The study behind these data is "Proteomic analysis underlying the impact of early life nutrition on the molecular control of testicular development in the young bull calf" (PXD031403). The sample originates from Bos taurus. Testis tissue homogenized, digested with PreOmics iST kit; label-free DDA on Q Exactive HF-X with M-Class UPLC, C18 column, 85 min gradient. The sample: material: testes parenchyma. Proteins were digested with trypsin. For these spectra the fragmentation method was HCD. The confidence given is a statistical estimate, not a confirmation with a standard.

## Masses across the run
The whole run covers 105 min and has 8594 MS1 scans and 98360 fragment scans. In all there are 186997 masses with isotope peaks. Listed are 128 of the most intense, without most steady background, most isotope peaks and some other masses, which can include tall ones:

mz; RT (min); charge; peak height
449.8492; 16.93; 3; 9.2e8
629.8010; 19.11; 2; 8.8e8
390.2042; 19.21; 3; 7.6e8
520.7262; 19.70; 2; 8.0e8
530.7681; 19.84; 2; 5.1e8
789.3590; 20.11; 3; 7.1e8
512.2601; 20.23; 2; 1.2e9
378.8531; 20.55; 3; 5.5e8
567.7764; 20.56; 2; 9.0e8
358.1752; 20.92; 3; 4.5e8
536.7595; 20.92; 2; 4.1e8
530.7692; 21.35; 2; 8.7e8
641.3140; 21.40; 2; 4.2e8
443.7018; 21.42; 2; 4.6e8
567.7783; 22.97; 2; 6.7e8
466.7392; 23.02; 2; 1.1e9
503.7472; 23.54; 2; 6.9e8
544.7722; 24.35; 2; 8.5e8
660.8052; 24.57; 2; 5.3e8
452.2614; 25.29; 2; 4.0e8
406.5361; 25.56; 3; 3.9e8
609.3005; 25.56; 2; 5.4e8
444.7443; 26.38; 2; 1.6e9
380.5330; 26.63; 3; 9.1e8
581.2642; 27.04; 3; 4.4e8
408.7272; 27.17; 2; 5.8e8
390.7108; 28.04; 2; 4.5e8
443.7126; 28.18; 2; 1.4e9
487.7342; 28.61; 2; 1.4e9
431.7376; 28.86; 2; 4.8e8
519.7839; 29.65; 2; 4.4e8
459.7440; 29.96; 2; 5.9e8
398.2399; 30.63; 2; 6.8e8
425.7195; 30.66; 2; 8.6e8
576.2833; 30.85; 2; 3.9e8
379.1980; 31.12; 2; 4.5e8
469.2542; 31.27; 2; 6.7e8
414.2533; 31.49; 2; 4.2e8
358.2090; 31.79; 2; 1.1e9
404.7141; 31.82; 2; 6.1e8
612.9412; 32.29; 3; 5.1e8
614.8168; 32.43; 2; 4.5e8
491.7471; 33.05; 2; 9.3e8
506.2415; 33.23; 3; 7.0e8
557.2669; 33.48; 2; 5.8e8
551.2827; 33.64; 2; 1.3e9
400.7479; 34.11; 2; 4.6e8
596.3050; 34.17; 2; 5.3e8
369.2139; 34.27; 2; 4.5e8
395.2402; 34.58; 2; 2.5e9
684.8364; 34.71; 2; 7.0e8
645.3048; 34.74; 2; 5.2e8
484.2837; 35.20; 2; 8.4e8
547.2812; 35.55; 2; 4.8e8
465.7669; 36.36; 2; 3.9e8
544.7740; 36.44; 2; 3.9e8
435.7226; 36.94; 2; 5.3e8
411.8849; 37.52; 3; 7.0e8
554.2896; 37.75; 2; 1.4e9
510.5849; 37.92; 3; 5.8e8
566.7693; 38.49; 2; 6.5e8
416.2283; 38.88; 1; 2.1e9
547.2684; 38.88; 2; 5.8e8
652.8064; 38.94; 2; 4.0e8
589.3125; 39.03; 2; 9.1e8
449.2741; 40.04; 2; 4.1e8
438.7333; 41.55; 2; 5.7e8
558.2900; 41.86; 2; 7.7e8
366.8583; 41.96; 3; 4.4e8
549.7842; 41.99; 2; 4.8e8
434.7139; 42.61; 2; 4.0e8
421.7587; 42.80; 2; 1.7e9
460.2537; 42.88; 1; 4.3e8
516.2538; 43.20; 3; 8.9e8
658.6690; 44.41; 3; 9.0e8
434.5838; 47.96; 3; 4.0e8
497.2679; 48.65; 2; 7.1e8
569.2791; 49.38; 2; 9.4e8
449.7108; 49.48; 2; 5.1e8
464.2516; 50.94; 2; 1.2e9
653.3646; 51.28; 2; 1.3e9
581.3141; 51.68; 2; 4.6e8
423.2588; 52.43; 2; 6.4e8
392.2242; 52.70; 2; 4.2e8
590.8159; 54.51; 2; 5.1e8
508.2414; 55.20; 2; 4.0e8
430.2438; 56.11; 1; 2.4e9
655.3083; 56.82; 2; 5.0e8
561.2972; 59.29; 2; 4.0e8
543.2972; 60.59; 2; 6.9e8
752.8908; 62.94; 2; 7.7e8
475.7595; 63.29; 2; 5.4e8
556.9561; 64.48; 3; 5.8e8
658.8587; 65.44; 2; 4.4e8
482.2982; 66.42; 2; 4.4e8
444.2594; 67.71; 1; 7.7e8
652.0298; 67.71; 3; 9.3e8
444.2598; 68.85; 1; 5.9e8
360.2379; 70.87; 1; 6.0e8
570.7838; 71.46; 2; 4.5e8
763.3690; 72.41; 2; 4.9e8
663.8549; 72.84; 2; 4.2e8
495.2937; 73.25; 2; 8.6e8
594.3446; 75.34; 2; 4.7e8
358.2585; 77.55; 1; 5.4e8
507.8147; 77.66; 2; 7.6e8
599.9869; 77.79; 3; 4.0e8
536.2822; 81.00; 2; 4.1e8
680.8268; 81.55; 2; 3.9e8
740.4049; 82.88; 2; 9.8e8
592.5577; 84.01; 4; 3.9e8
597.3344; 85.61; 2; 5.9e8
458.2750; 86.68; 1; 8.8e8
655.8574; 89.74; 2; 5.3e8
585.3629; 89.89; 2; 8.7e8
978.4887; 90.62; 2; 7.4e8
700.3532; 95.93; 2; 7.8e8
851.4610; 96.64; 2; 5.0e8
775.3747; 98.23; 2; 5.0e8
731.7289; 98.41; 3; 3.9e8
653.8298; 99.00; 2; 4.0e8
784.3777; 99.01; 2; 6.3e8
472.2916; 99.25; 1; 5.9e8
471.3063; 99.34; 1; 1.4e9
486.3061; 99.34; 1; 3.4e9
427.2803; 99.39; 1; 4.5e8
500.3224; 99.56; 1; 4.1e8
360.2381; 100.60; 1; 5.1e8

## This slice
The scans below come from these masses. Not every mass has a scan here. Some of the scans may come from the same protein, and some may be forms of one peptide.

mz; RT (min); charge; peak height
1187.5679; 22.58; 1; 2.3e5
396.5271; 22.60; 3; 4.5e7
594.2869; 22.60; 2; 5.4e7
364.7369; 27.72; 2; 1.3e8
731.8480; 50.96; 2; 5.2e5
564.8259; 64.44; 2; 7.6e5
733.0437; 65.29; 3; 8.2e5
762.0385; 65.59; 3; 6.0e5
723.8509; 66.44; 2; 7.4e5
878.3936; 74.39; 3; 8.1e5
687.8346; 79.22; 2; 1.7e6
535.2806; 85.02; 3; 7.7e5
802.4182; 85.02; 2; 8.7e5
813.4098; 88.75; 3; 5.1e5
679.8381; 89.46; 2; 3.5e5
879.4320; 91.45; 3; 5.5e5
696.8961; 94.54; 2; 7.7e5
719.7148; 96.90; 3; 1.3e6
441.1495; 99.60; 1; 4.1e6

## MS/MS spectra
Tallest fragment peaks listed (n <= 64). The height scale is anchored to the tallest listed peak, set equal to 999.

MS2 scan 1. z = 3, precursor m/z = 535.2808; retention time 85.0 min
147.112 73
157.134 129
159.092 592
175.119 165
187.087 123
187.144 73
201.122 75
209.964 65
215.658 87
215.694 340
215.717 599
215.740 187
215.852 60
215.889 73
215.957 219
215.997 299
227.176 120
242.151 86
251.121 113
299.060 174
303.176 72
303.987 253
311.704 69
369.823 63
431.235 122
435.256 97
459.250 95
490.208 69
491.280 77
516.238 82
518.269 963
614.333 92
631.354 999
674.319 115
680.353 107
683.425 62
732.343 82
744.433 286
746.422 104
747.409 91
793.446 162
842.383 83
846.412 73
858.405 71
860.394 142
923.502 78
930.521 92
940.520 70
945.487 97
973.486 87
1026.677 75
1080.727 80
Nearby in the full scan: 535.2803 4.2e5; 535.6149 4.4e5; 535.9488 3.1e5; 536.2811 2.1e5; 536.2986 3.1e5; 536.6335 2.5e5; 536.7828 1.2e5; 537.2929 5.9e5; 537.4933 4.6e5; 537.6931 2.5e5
Fragment matches:
- imm(W), 159.09
- y(1), 175.12
- internal LS, 201.12
- internal LL, 227.18
- b(2), 242.15
- y(4)-NH3 2+, 251.12
- y(2), 303.18
- y(3), 431.24
- y(4), 518.27
- y(5)-NH3, 614.33
- y(5), 631.35
- b(6), 674.32
- y(6), 744.43
- b(7)-H2O, 842.38
- b(7), 860.39
- y(7), 930.52
- a(8), 945.49
- b(8), 973.49
Proposed peptides: {"LQETAMWLLSQQR": "99%"}
Source protein: a variant or close relative of Complement C4 (C4, P01030)

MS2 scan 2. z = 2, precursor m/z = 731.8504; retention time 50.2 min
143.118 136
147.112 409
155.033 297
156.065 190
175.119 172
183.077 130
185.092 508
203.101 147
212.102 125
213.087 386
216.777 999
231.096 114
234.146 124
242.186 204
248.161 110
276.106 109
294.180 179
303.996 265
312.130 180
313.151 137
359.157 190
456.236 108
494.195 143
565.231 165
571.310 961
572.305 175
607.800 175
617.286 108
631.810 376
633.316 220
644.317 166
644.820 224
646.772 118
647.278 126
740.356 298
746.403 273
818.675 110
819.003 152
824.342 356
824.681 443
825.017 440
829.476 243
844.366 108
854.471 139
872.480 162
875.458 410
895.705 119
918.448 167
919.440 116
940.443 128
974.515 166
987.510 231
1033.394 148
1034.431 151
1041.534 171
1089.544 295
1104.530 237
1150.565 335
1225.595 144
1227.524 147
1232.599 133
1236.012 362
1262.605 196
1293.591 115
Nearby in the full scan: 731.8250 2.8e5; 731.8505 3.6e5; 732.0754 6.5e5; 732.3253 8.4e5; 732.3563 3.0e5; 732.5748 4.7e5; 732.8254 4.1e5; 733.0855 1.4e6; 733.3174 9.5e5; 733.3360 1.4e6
Fragment matches:
- y(1), 147.11
- a(2), 203.10
- b(2)-H2O, 213.09
- b(2), 231.10
- y(2), 248.16
- b(3), 359.16
- y(5), 571.31
- y(10)-H2O 2+, 607.80
- y(8), 918.45
- y(9), 1104.53
- y(10), 1232.60
Proposed peptides: {"TEQWSM[Oxidation]LPPETK": "99%"}
Source protein: Complement C4 (C4, P01030)
Probable second peptide in the scan: VAGM[Oxidation]DVELTVEER (2+, m/z 732.36): y(1) 175.12, y(5) 633.32, y(6) 746.40, y(8) 974.52, y(9) 1089.54, y(11) 1293.59

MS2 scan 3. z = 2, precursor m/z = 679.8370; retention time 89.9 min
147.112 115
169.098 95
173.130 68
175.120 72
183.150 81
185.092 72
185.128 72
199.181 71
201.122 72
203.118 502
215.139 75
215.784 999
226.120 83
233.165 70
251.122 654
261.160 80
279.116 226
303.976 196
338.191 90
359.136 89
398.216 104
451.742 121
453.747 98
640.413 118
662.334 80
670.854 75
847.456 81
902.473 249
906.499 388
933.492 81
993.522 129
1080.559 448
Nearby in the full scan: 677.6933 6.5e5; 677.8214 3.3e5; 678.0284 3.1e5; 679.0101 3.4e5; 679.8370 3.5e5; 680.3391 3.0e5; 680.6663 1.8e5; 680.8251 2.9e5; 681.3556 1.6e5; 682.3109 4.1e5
Fragment matches:
- y(1), 147.11
- a(2), 251.12
- b(2), 279.12
- y(8) 2+, 453.75
- y(8), 906.50
- y(9), 993.52
- y(10), 1080.56
Proposed peptides: {"FMSSPFSLDLSK": "90%"}
Source protein: Complement C4 (C4, P01030)

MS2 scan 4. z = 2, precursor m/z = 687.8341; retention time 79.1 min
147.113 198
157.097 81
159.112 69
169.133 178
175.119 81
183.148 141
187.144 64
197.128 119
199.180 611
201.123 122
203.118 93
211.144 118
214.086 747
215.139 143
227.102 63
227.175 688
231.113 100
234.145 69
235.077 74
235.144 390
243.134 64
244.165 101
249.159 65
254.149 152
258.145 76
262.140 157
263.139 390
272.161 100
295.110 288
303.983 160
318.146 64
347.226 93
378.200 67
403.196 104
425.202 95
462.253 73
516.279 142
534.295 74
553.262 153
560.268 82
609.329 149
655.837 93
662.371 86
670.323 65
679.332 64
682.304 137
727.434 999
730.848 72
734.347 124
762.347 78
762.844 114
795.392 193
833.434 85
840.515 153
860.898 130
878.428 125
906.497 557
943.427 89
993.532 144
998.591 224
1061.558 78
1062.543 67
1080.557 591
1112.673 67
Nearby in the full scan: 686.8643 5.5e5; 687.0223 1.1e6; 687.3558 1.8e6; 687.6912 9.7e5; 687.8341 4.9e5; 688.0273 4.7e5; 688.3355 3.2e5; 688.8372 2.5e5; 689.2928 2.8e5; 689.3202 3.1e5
Against scan 3, the neutral mass is about 15.99 Da heavier. Shared peaks include scan 3's y(1), y(8), y(9) and y(10). Shifted by that mass: scan 3's b(2) to 295.11.
Fragment matches:
- y(1), 147.11
- b(2)-CH4SO, 231.11
- y(2), 234.15
- b(2), 295.11
- b(3)-CH4SO, 318.15
- y(3), 347.23
- y(4), 462.25
- internal PFSLD, 560.27
- precursor-CH4SO 2+, 655.84
- y(6), 662.37
- y(8), 906.50
- y(9), 993.53
- y(10)-H2O, 1062.54
- y(10), 1080.56
Proposed peptides: {"FM[Oxidation]SSPFSLDLSK": "99%"}
Source protein: Complement C4 (C4, P01030)
Probable second peptide in the scan: LILPVGPAGGNQM[Oxidation]LEQYDK (3+, m/z 687.02): b(2) 227.18, y(2) 262.14, y(3) 425.20, y(4) 553.26, y(5) 682.30, y(6) 795.39

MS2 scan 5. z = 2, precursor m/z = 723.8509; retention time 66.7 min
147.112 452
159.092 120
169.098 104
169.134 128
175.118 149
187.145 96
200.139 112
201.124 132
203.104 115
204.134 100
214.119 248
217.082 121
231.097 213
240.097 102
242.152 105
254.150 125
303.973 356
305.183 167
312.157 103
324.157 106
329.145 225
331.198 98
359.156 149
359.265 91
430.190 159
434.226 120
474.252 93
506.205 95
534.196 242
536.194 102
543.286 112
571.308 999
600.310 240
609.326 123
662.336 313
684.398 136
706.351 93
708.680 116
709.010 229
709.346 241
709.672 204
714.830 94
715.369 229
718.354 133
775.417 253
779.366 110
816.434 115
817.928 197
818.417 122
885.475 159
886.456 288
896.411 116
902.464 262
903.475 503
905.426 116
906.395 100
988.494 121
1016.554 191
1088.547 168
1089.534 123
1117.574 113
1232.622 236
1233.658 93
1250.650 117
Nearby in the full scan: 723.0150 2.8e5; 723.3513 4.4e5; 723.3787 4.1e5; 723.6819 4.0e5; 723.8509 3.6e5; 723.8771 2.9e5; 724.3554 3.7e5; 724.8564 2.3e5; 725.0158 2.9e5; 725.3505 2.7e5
Relative to scan 2, the neutral mass is about 16.00 Da lighter. Shared peaks include that scan's b(2), b(3), y(1) and y(5). Moved by the same mass: that scan's y(8) to 902.46, y(9) to 1088.55.
Fragment matches:
- y(1), 147.11
- imm(W), 159.09
- a(2), 203.10
- b(2), 231.10
- internal PPE, 324.16
- b(3), 359.16
- y(4), 474.25
- y(5), 571.31
- y(6), 684.40
- y(8), 902.46
- y(9), 1088.55
Proposed peptides: {"TEQWSMLPPETK": "99%"}
Source protein: Complement C4 (C4, P01030)
Probable second peptide in the scan: VNDTIQIDLETGK (2+, m/z 723.38): y(2) 204.13, b(2) 214.12, y(3) 305.18, b(3) 329.15, b(4) 430.19, y(4) 434.23, y(6) 662.34, y(7) 775.42, y(8) 903.48

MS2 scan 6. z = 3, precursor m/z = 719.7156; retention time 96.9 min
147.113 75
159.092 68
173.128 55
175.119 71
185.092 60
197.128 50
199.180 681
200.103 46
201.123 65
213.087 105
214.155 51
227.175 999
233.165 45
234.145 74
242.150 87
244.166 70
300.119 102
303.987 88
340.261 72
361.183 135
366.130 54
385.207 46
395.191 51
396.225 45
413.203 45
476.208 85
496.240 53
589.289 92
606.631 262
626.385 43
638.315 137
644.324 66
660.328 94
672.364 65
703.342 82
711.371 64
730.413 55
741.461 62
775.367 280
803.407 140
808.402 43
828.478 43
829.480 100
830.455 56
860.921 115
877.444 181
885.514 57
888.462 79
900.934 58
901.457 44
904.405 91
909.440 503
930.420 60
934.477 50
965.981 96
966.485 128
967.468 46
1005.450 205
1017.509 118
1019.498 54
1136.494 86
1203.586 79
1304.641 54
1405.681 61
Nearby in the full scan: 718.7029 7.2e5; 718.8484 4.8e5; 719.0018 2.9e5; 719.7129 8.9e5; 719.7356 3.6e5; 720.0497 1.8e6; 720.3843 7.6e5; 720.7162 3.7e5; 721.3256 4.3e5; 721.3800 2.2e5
Fragment matches:
- y(1), 147.11
- imm(W), 159.09
- internal SL-CO, 173.13
- internal PD-CO, 185.09
- a(2), 199.18
- internal SL, 201.12
- internal PD, 213.09
- b(2), 227.18
- y(2), 234.15
- internal PDS, 300.12
- b(3), 340.26
- internal LPDS, 413.20
- y(16) 3+, 606.63
- y(6), 638.32
- y(17) 3+, 644.32
- y(12) 2+, 703.34
- y(7), 775.37
- y(14) 2+, 803.41
- y(15) 2+, 860.92
- y(16)-CH4SO 2+, 877.44
- y(8), 888.46
- y(16)-NH3 2+, 900.93
- y(16) 2+, 909.44
- y(17) 2+, 965.98
- y(17) 2+ isotope, 966.49
- y(9), 1017.51
- y(10), 1203.59
- y(11), 1304.64
- y(12), 1405.68
Proposed peptides: {"LLLPDSLTTWEIHGM[Oxidation]SLSK": "99%"}
Source protein: Complement C4 (C4, P01030)

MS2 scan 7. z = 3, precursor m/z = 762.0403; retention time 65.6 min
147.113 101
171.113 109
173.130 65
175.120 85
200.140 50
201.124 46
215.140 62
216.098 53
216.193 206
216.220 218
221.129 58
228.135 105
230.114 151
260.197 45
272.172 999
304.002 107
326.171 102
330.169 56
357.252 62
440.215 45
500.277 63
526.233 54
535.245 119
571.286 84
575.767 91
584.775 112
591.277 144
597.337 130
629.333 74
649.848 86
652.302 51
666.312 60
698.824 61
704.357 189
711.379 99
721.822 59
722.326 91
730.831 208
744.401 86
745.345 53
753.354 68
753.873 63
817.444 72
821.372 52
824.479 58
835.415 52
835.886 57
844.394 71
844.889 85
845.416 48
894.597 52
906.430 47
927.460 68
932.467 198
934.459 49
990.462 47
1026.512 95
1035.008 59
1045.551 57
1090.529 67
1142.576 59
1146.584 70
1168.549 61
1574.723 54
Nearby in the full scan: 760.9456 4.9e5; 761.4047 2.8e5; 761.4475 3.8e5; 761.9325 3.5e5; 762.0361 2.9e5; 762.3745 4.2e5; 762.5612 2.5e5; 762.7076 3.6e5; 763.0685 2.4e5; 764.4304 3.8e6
Fragment matches:
- y(1), 175.12
- internal LN-CO, 200.14
- internal LN, 228.14
- a(3), 230.11
- y(2), 272.17
- internal PLD, 326.17
- internal NPLD, 440.22
- y(4), 500.28
- b(9)-H2O 2+, 526.23
- b(9) 2+, 535.25
- b(10)-H2O 2+, 575.77
- b(10) 2+, 584.78
- y(5), 597.34
- b(11) 2+, 666.31
- y(6), 711.38
- b(12)-H2O 2+, 721.82
- b(12)-NH3 2+, 722.33
- b(12) 2+, 730.83
- y(7), 824.48
- b(14)-NH3 2+, 835.89
- b(14) 2+, 844.39
- b(14) 2+ isotope, 844.89
- b(10), 1168.55
Proposed peptides: {"EGALHREEM[Oxidation]VYELNPLDPR": "99%"}
Source protein: a variant or close relative of Complement C4 (C4, P01030)

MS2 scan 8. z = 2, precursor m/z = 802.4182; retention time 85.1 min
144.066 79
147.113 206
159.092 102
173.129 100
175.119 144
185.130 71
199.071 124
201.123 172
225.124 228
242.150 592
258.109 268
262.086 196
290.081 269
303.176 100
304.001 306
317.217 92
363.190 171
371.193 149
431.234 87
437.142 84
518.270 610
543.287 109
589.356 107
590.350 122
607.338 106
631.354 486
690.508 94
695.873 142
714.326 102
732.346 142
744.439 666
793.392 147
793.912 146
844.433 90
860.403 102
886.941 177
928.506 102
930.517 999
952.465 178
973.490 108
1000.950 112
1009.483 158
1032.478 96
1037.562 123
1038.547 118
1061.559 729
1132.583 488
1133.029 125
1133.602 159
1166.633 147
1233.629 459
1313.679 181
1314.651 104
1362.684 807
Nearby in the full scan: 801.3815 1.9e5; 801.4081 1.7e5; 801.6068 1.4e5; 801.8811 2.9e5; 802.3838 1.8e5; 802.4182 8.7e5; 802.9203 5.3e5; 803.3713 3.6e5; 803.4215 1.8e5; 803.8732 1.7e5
The same neutral mass as scan 1, in a different charge state and at about the same time. The peaks in common include that scan's b(8), y(1), y(2), y(3), y(4), y(5), y(6) and y(7).
Fragment matches:
- imm(W), 159.09
- internal LS-CO, 173.13
- y(1), 175.12
- internal LS, 201.12
- b(2)-NH3, 225.12
- b(2), 242.15
- internal QE, 258.11
- y(2), 303.18
- b(3), 371.19
- y(3), 431.23
- y(4), 518.27
- y(5), 631.35
- y(6), 744.44
- precursor-NH3 2+, 793.91
- b(7), 860.40
- y(7), 930.52
- b(8), 973.49
- y(8), 1061.56
- y(9), 1132.58
- y(10), 1233.63
- y(11), 1362.68
Proposed peptides: {"LQETAMWLLSQQR": "99%"}
Source protein: a variant or close relative of Complement C4 (C4, P01030)

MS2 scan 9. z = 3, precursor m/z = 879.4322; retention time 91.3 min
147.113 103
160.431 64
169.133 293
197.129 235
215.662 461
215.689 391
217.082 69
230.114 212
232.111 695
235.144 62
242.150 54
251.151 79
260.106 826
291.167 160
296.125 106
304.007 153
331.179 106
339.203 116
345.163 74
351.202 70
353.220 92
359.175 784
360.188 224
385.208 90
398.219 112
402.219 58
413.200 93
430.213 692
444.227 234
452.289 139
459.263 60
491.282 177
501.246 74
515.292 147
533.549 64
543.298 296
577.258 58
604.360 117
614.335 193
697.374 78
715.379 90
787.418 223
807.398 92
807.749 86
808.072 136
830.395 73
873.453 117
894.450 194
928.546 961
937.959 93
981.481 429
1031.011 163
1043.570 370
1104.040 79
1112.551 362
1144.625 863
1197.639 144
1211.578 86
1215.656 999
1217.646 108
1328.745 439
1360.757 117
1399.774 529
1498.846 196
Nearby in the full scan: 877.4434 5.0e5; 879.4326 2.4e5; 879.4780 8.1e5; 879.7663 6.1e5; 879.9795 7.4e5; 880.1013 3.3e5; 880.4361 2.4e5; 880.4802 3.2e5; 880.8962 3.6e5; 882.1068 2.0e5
Fragment matches:
- y(1), 147.11
- b(2), 217.08
- b(3)-H2O, 296.13
- y(3), 351.20
- a(4), 385.21
- b(4), 413.20
- y(16) 2+, 894.45
- y(17) 2+, 937.96
- y(18) 2+, 981.48
- y(19) 2+, 1031.01
- y(20)-NH3 2+, 1104.04
- y(20) 2+, 1112.55
Proposed peptides: {"DTPVYVSSPTWENHNGVFIAAGFK": "90%"}
Source protein: Aspartate aminotransferase, cytoplasmic (GOT1, P33097)
Probable second peptide in the scan: C[Carbamidomethyl]VVALATDPNILSLSGK (2+, m/z 879.48): b(2) 260.11, y(3) 291.17, b(3) 359.18, b(4) 430.21, y(5) 491.28, b(5) 543.30, b(6) 614.34, b(7) 715.38, y(9) 928.55, y(10) 1043.57, y(11) 1144.63, y(12) 1215.66, y(13) 1328.75, y(14) 1399.77, y(15) 1498.85

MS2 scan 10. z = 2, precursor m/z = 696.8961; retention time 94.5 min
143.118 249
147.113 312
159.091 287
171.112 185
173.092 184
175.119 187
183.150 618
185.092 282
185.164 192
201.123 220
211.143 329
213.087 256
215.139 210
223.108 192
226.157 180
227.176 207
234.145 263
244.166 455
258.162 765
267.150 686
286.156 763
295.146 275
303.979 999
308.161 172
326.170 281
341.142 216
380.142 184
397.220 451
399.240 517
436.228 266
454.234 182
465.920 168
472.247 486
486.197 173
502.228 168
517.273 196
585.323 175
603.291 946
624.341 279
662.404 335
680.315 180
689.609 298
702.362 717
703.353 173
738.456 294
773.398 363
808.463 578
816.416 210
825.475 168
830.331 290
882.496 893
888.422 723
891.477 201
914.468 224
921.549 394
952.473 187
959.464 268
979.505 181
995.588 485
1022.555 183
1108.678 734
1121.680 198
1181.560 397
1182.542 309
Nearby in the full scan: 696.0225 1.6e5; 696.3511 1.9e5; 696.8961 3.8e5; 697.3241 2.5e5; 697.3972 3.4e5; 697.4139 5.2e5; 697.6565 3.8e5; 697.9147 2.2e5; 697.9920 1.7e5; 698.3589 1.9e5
Fragment matches:
- b(2), 185.09
- b(4)-H2O, 341.14
- y(3), 397.22
- b(5)-H2O, 454.23
- b(5), 472.25
- b(6), 585.32
- y(5), 624.34
- y(7), 808.46
- y(8), 921.55
- y(10), 1121.68
Proposed peptides: {"SPSSLLIANLHLQ": "90%"}
Source protein: Family with sequence similarity 91 member A1 (FAM91A1, A0AAA9TVP9)

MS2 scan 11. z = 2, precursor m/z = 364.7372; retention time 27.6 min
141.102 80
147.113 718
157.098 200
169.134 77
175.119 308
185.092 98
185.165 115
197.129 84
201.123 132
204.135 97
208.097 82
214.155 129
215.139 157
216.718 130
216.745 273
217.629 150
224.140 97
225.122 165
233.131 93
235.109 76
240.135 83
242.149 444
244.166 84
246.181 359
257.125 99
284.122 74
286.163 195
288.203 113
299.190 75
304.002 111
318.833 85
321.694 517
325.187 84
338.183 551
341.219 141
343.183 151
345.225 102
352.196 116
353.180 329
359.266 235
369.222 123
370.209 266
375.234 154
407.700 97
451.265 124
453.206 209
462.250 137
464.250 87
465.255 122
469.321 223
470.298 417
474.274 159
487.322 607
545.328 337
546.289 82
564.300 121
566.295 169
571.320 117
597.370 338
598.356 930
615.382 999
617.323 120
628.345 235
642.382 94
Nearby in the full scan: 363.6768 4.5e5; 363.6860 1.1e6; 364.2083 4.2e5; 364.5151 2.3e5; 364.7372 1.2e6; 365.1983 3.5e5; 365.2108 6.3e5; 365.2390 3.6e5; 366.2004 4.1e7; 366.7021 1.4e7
Fragment matches:
- y(1), 147.11
- a(3), 214.16
- b(3)-H2O, 224.14
- b(3), 242.15
- y(4) 2+, 244.17
- internal AGQ, 257.13
- internal QVL, 341.22
- b(4)-H2O, 352.20
- b(4)-NH3, 353.18
- y(3), 359.27
- b(4), 370.21
- b(5)-H2O, 451.27
- y(4)-NH3, 470.30
- y(4), 487.32
- y(6)-NH3, 598.36
- y(6), 615.38
Proposed peptides: {"LAGQVLK": "55%"}
Source protein: Calcitonin receptor (CALCR, A0AAA9U186), if the peptide is right

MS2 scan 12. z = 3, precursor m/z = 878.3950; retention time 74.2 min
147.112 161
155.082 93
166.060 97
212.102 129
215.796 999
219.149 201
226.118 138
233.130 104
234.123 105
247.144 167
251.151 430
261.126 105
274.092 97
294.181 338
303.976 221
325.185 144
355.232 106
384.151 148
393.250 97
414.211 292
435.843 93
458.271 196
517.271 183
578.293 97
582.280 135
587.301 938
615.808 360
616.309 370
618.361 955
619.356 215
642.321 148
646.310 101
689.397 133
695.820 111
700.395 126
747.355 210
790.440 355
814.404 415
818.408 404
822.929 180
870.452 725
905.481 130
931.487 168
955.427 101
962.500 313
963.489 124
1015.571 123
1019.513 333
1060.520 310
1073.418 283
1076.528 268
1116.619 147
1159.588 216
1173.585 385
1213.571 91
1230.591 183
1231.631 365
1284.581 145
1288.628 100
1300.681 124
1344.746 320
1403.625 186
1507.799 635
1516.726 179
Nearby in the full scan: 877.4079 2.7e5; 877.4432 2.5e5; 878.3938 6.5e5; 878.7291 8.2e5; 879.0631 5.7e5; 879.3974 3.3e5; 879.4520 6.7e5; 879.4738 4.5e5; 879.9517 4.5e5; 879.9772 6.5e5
Fragment matches:
- y(1), 147.11
- internal GPG, 212.10
- a(2), 219.15
- b(2), 247.14
- y(2), 294.18
- internal PQV, 325.19
- internal PGGGD, 384.15
- y(3), 393.25
- y(12)-H2O 2+, 578.29
- y(12) 2+, 587.30
- y(13) 2+, 615.81
- y(13) 2+ isotope, 616.31
- y(5), 618.36
- y(6), 689.40
- y(14) 2+, 695.82
- y(7), 790.44
- y(8), 905.48
- y(9), 962.50
- y(10), 1019.51
- b(9), 1073.42
- y(11), 1076.53
- y(12), 1173.59
- y(13)-NH3, 1213.57
- y(13), 1230.59
Proposed peptides: {"VFEAM[Oxidation]NSYDLGC[Carbamidomethyl]GPGGGDTAPQVFK": "99%"}
Source protein: Complement C4 (C4, P01030)

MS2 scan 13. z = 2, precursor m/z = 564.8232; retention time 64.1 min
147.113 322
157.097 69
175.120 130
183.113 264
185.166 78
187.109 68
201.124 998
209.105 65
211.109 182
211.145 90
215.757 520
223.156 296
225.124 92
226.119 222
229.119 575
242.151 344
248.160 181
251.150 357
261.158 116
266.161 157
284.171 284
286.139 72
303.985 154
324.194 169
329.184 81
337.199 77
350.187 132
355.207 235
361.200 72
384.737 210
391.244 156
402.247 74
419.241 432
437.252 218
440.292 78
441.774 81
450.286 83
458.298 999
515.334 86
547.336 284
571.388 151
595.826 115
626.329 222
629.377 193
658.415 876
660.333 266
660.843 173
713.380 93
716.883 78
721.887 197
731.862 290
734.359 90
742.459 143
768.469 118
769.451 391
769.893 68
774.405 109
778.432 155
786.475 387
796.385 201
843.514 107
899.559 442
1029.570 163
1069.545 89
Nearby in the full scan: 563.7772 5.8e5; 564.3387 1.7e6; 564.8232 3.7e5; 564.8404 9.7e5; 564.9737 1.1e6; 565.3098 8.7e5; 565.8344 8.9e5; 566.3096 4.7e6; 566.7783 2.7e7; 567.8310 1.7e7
Fragment matches:
- b(2), 157.10
- y(1), 175.12
- b(3), 286.14
- y(3), 402.25
- y(4), 515.33
- y(5), 629.38
- y(6), 742.46
- y(7), 843.51
- y(9), 1029.57
Proposed peptides: {"VGETLNLNLR": "90%"}
Source protein: a variant or close relative of Complement C4 (C4, P01030)
Probable second peptide in the scan: EVLQSLPLTK (2+, m/z 564.34): y(1) 147.11, b(2) 229.12, y(2) 248.16, y(4) 458.30, y(5) 571.39, y(6) 658.42, y(7) 786.48, y(8) 899.56

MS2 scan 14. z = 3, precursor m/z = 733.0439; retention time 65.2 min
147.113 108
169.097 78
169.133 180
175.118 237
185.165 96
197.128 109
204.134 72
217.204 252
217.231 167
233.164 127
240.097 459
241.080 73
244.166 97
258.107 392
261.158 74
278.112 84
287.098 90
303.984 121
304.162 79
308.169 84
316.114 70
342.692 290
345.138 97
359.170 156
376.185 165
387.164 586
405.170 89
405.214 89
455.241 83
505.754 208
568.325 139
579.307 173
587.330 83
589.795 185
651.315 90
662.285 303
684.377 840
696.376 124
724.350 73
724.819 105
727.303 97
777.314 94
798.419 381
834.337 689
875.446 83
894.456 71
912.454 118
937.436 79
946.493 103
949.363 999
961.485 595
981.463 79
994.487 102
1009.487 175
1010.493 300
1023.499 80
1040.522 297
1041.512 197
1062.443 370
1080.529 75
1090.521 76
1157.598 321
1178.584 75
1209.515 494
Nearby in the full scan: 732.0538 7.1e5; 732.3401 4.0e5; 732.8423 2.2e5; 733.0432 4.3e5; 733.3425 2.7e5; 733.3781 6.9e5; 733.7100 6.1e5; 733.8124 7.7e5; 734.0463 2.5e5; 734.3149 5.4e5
Fragment matches:
- y(1), 175.12
- b(3), 308.17
- y(6) 2+, 342.69
- internal QTD, 345.14
- b(4), 455.24
- b(5), 568.33
- y(10) 2+, 579.31
- y(5), 587.33
- y(6), 684.38
- b(6), 696.38
- y(7), 798.42
- b(8)-H2O, 894.46
- b(8), 912.45
- y(8), 961.49
- b(9)-NH3, 1023.50
- b(9), 1040.52
- y(10), 1157.60
Proposed peptides: {"GHLFLQTDQPVYNPGQQVR": "99%"}
Source protein: a variant or close relative of Complement C4 (C4, P01030)

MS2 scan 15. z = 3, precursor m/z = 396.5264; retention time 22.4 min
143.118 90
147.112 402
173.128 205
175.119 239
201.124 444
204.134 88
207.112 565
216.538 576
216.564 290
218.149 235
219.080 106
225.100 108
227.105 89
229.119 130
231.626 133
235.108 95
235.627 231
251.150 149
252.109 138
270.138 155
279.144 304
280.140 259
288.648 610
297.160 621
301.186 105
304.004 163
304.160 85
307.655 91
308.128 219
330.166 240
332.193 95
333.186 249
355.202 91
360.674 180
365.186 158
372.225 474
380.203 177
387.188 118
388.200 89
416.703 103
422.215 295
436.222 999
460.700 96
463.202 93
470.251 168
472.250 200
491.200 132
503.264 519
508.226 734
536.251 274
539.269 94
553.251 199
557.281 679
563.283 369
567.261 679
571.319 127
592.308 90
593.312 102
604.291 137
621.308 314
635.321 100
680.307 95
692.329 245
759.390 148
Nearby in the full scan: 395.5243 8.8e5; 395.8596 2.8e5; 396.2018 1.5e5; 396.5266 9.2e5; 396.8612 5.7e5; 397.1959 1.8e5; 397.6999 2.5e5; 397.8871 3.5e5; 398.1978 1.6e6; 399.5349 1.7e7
Fragment matches:
- y(1), 147.11
- y(2)-NH3, 201.12
- y(2), 218.15
- b(3), 280.14
- y(3)-CH4SO, 301.19
- y(3), 365.19
- y(4)-CH4SO, 372.23
- y(4), 436.22
- internal LMAM[Oxidation], 463.20
- b(5)-NH3, 491.20
- y(5)-CH4SO, 503.26
- b(5), 508.23
- y(5), 567.26
- a(6), 593.31
- b(6), 621.31
Proposed peptides: {"AAHNNLMAM[Oxidation]AK": "99%"}
Source protein: a variant or close relative of Complement C4 (C4, P01030)

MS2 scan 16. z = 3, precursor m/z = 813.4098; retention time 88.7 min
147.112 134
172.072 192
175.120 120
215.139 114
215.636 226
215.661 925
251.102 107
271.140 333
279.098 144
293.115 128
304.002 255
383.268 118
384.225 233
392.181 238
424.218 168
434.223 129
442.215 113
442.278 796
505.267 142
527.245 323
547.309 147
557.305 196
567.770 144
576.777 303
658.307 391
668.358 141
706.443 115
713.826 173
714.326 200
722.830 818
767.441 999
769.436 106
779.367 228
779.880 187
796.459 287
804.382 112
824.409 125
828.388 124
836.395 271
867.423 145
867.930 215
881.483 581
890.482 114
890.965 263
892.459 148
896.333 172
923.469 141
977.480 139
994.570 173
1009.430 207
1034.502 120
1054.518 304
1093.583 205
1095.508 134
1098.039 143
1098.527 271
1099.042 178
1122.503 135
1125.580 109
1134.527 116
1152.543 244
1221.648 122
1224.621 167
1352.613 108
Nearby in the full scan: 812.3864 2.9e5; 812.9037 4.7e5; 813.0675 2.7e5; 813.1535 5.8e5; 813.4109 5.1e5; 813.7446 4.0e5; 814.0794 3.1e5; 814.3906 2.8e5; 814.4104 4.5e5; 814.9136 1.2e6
Fragment matches:
- y(1), 175.12
- internal YE, 293.12
- y(7) 2+, 384.23
- internal VYE, 392.18
- y(4), 442.28
- internal VYEL, 505.27
- b(9) 2+, 527.25
- y(5), 557.31
- b(10)-H2O 2+, 567.77
- b(10) 2+, 576.78
- b(11) 2+, 658.31
- b(12)-H2O 2+, 713.83
- b(12)-H2O 2+ isotope, 714.33
- b(12) 2+, 722.83
- y(7), 767.44
- b(13) 2+, 779.37
- b(14) 2+, 836.40
- y(8), 881.48
- y(9), 994.57
- b(10)-H2O, 1134.53
- b(10), 1152.54
Proposed peptides: {"EGALHREEMVYELNPLDPLGR": "99%"}
Source protein: Complement C4 (C4, P01030)

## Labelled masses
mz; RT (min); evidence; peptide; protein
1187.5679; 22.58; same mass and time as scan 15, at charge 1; AAHNNLMAM[Oxidation]AK; a variant or close relative of C4
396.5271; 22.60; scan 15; AAHNNLMAM[Oxidation]AK; a variant or close relative of C4
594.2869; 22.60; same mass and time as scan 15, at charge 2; AAHNNLMAM[Oxidation]AK; a variant or close relative of C4
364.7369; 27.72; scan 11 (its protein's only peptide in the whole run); LAGQVLK (uncertain); CALCR, if the peptide is right (rests on one peptide)
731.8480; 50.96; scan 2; TEQWSM[Oxidation]LPPETK; C4
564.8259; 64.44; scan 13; VGETLNLNLR; a variant or close relative of C4
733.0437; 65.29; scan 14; GHLFLQTDQPVYNPGQQVR; a variant or close relative of C4
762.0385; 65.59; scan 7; EGALHREEM[Oxidation]VYELNPLDPR; a variant or close relative of C4
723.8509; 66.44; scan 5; TEQWSMLPPETK; C4
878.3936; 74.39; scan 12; VFEAM[Oxidation]NSYDLGC[Carbamidomethyl]GPGGGDTAPQVFK; C4
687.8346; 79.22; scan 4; FM[Oxidation]SSPFSLDLSK; C4
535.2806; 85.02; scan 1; LQETAMWLLSQQR; a variant or close relative of C4
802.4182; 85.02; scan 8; LQETAMWLLSQQR; a variant or close relative of C4
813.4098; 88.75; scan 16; EGALHREEMVYELNPLDPLGR; C4
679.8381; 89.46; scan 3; FMSSPFSLDLSK; C4
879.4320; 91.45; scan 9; DTPVYVSSPTWENHNGVFIAAGFK; GOT1
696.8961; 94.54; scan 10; SPSSLLIANLHLQ; FAM91A1
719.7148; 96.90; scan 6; LLLPDSLTTWEIHGM[Oxidation]SLSK; C4
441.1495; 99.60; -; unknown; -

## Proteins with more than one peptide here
- Scans 1, 2, 3, 4, 5, 6, 7, 8, 12, 13, 14, 15 and 16: 10 peptides of Complement C4 (C4, P01030) or of its close relatives.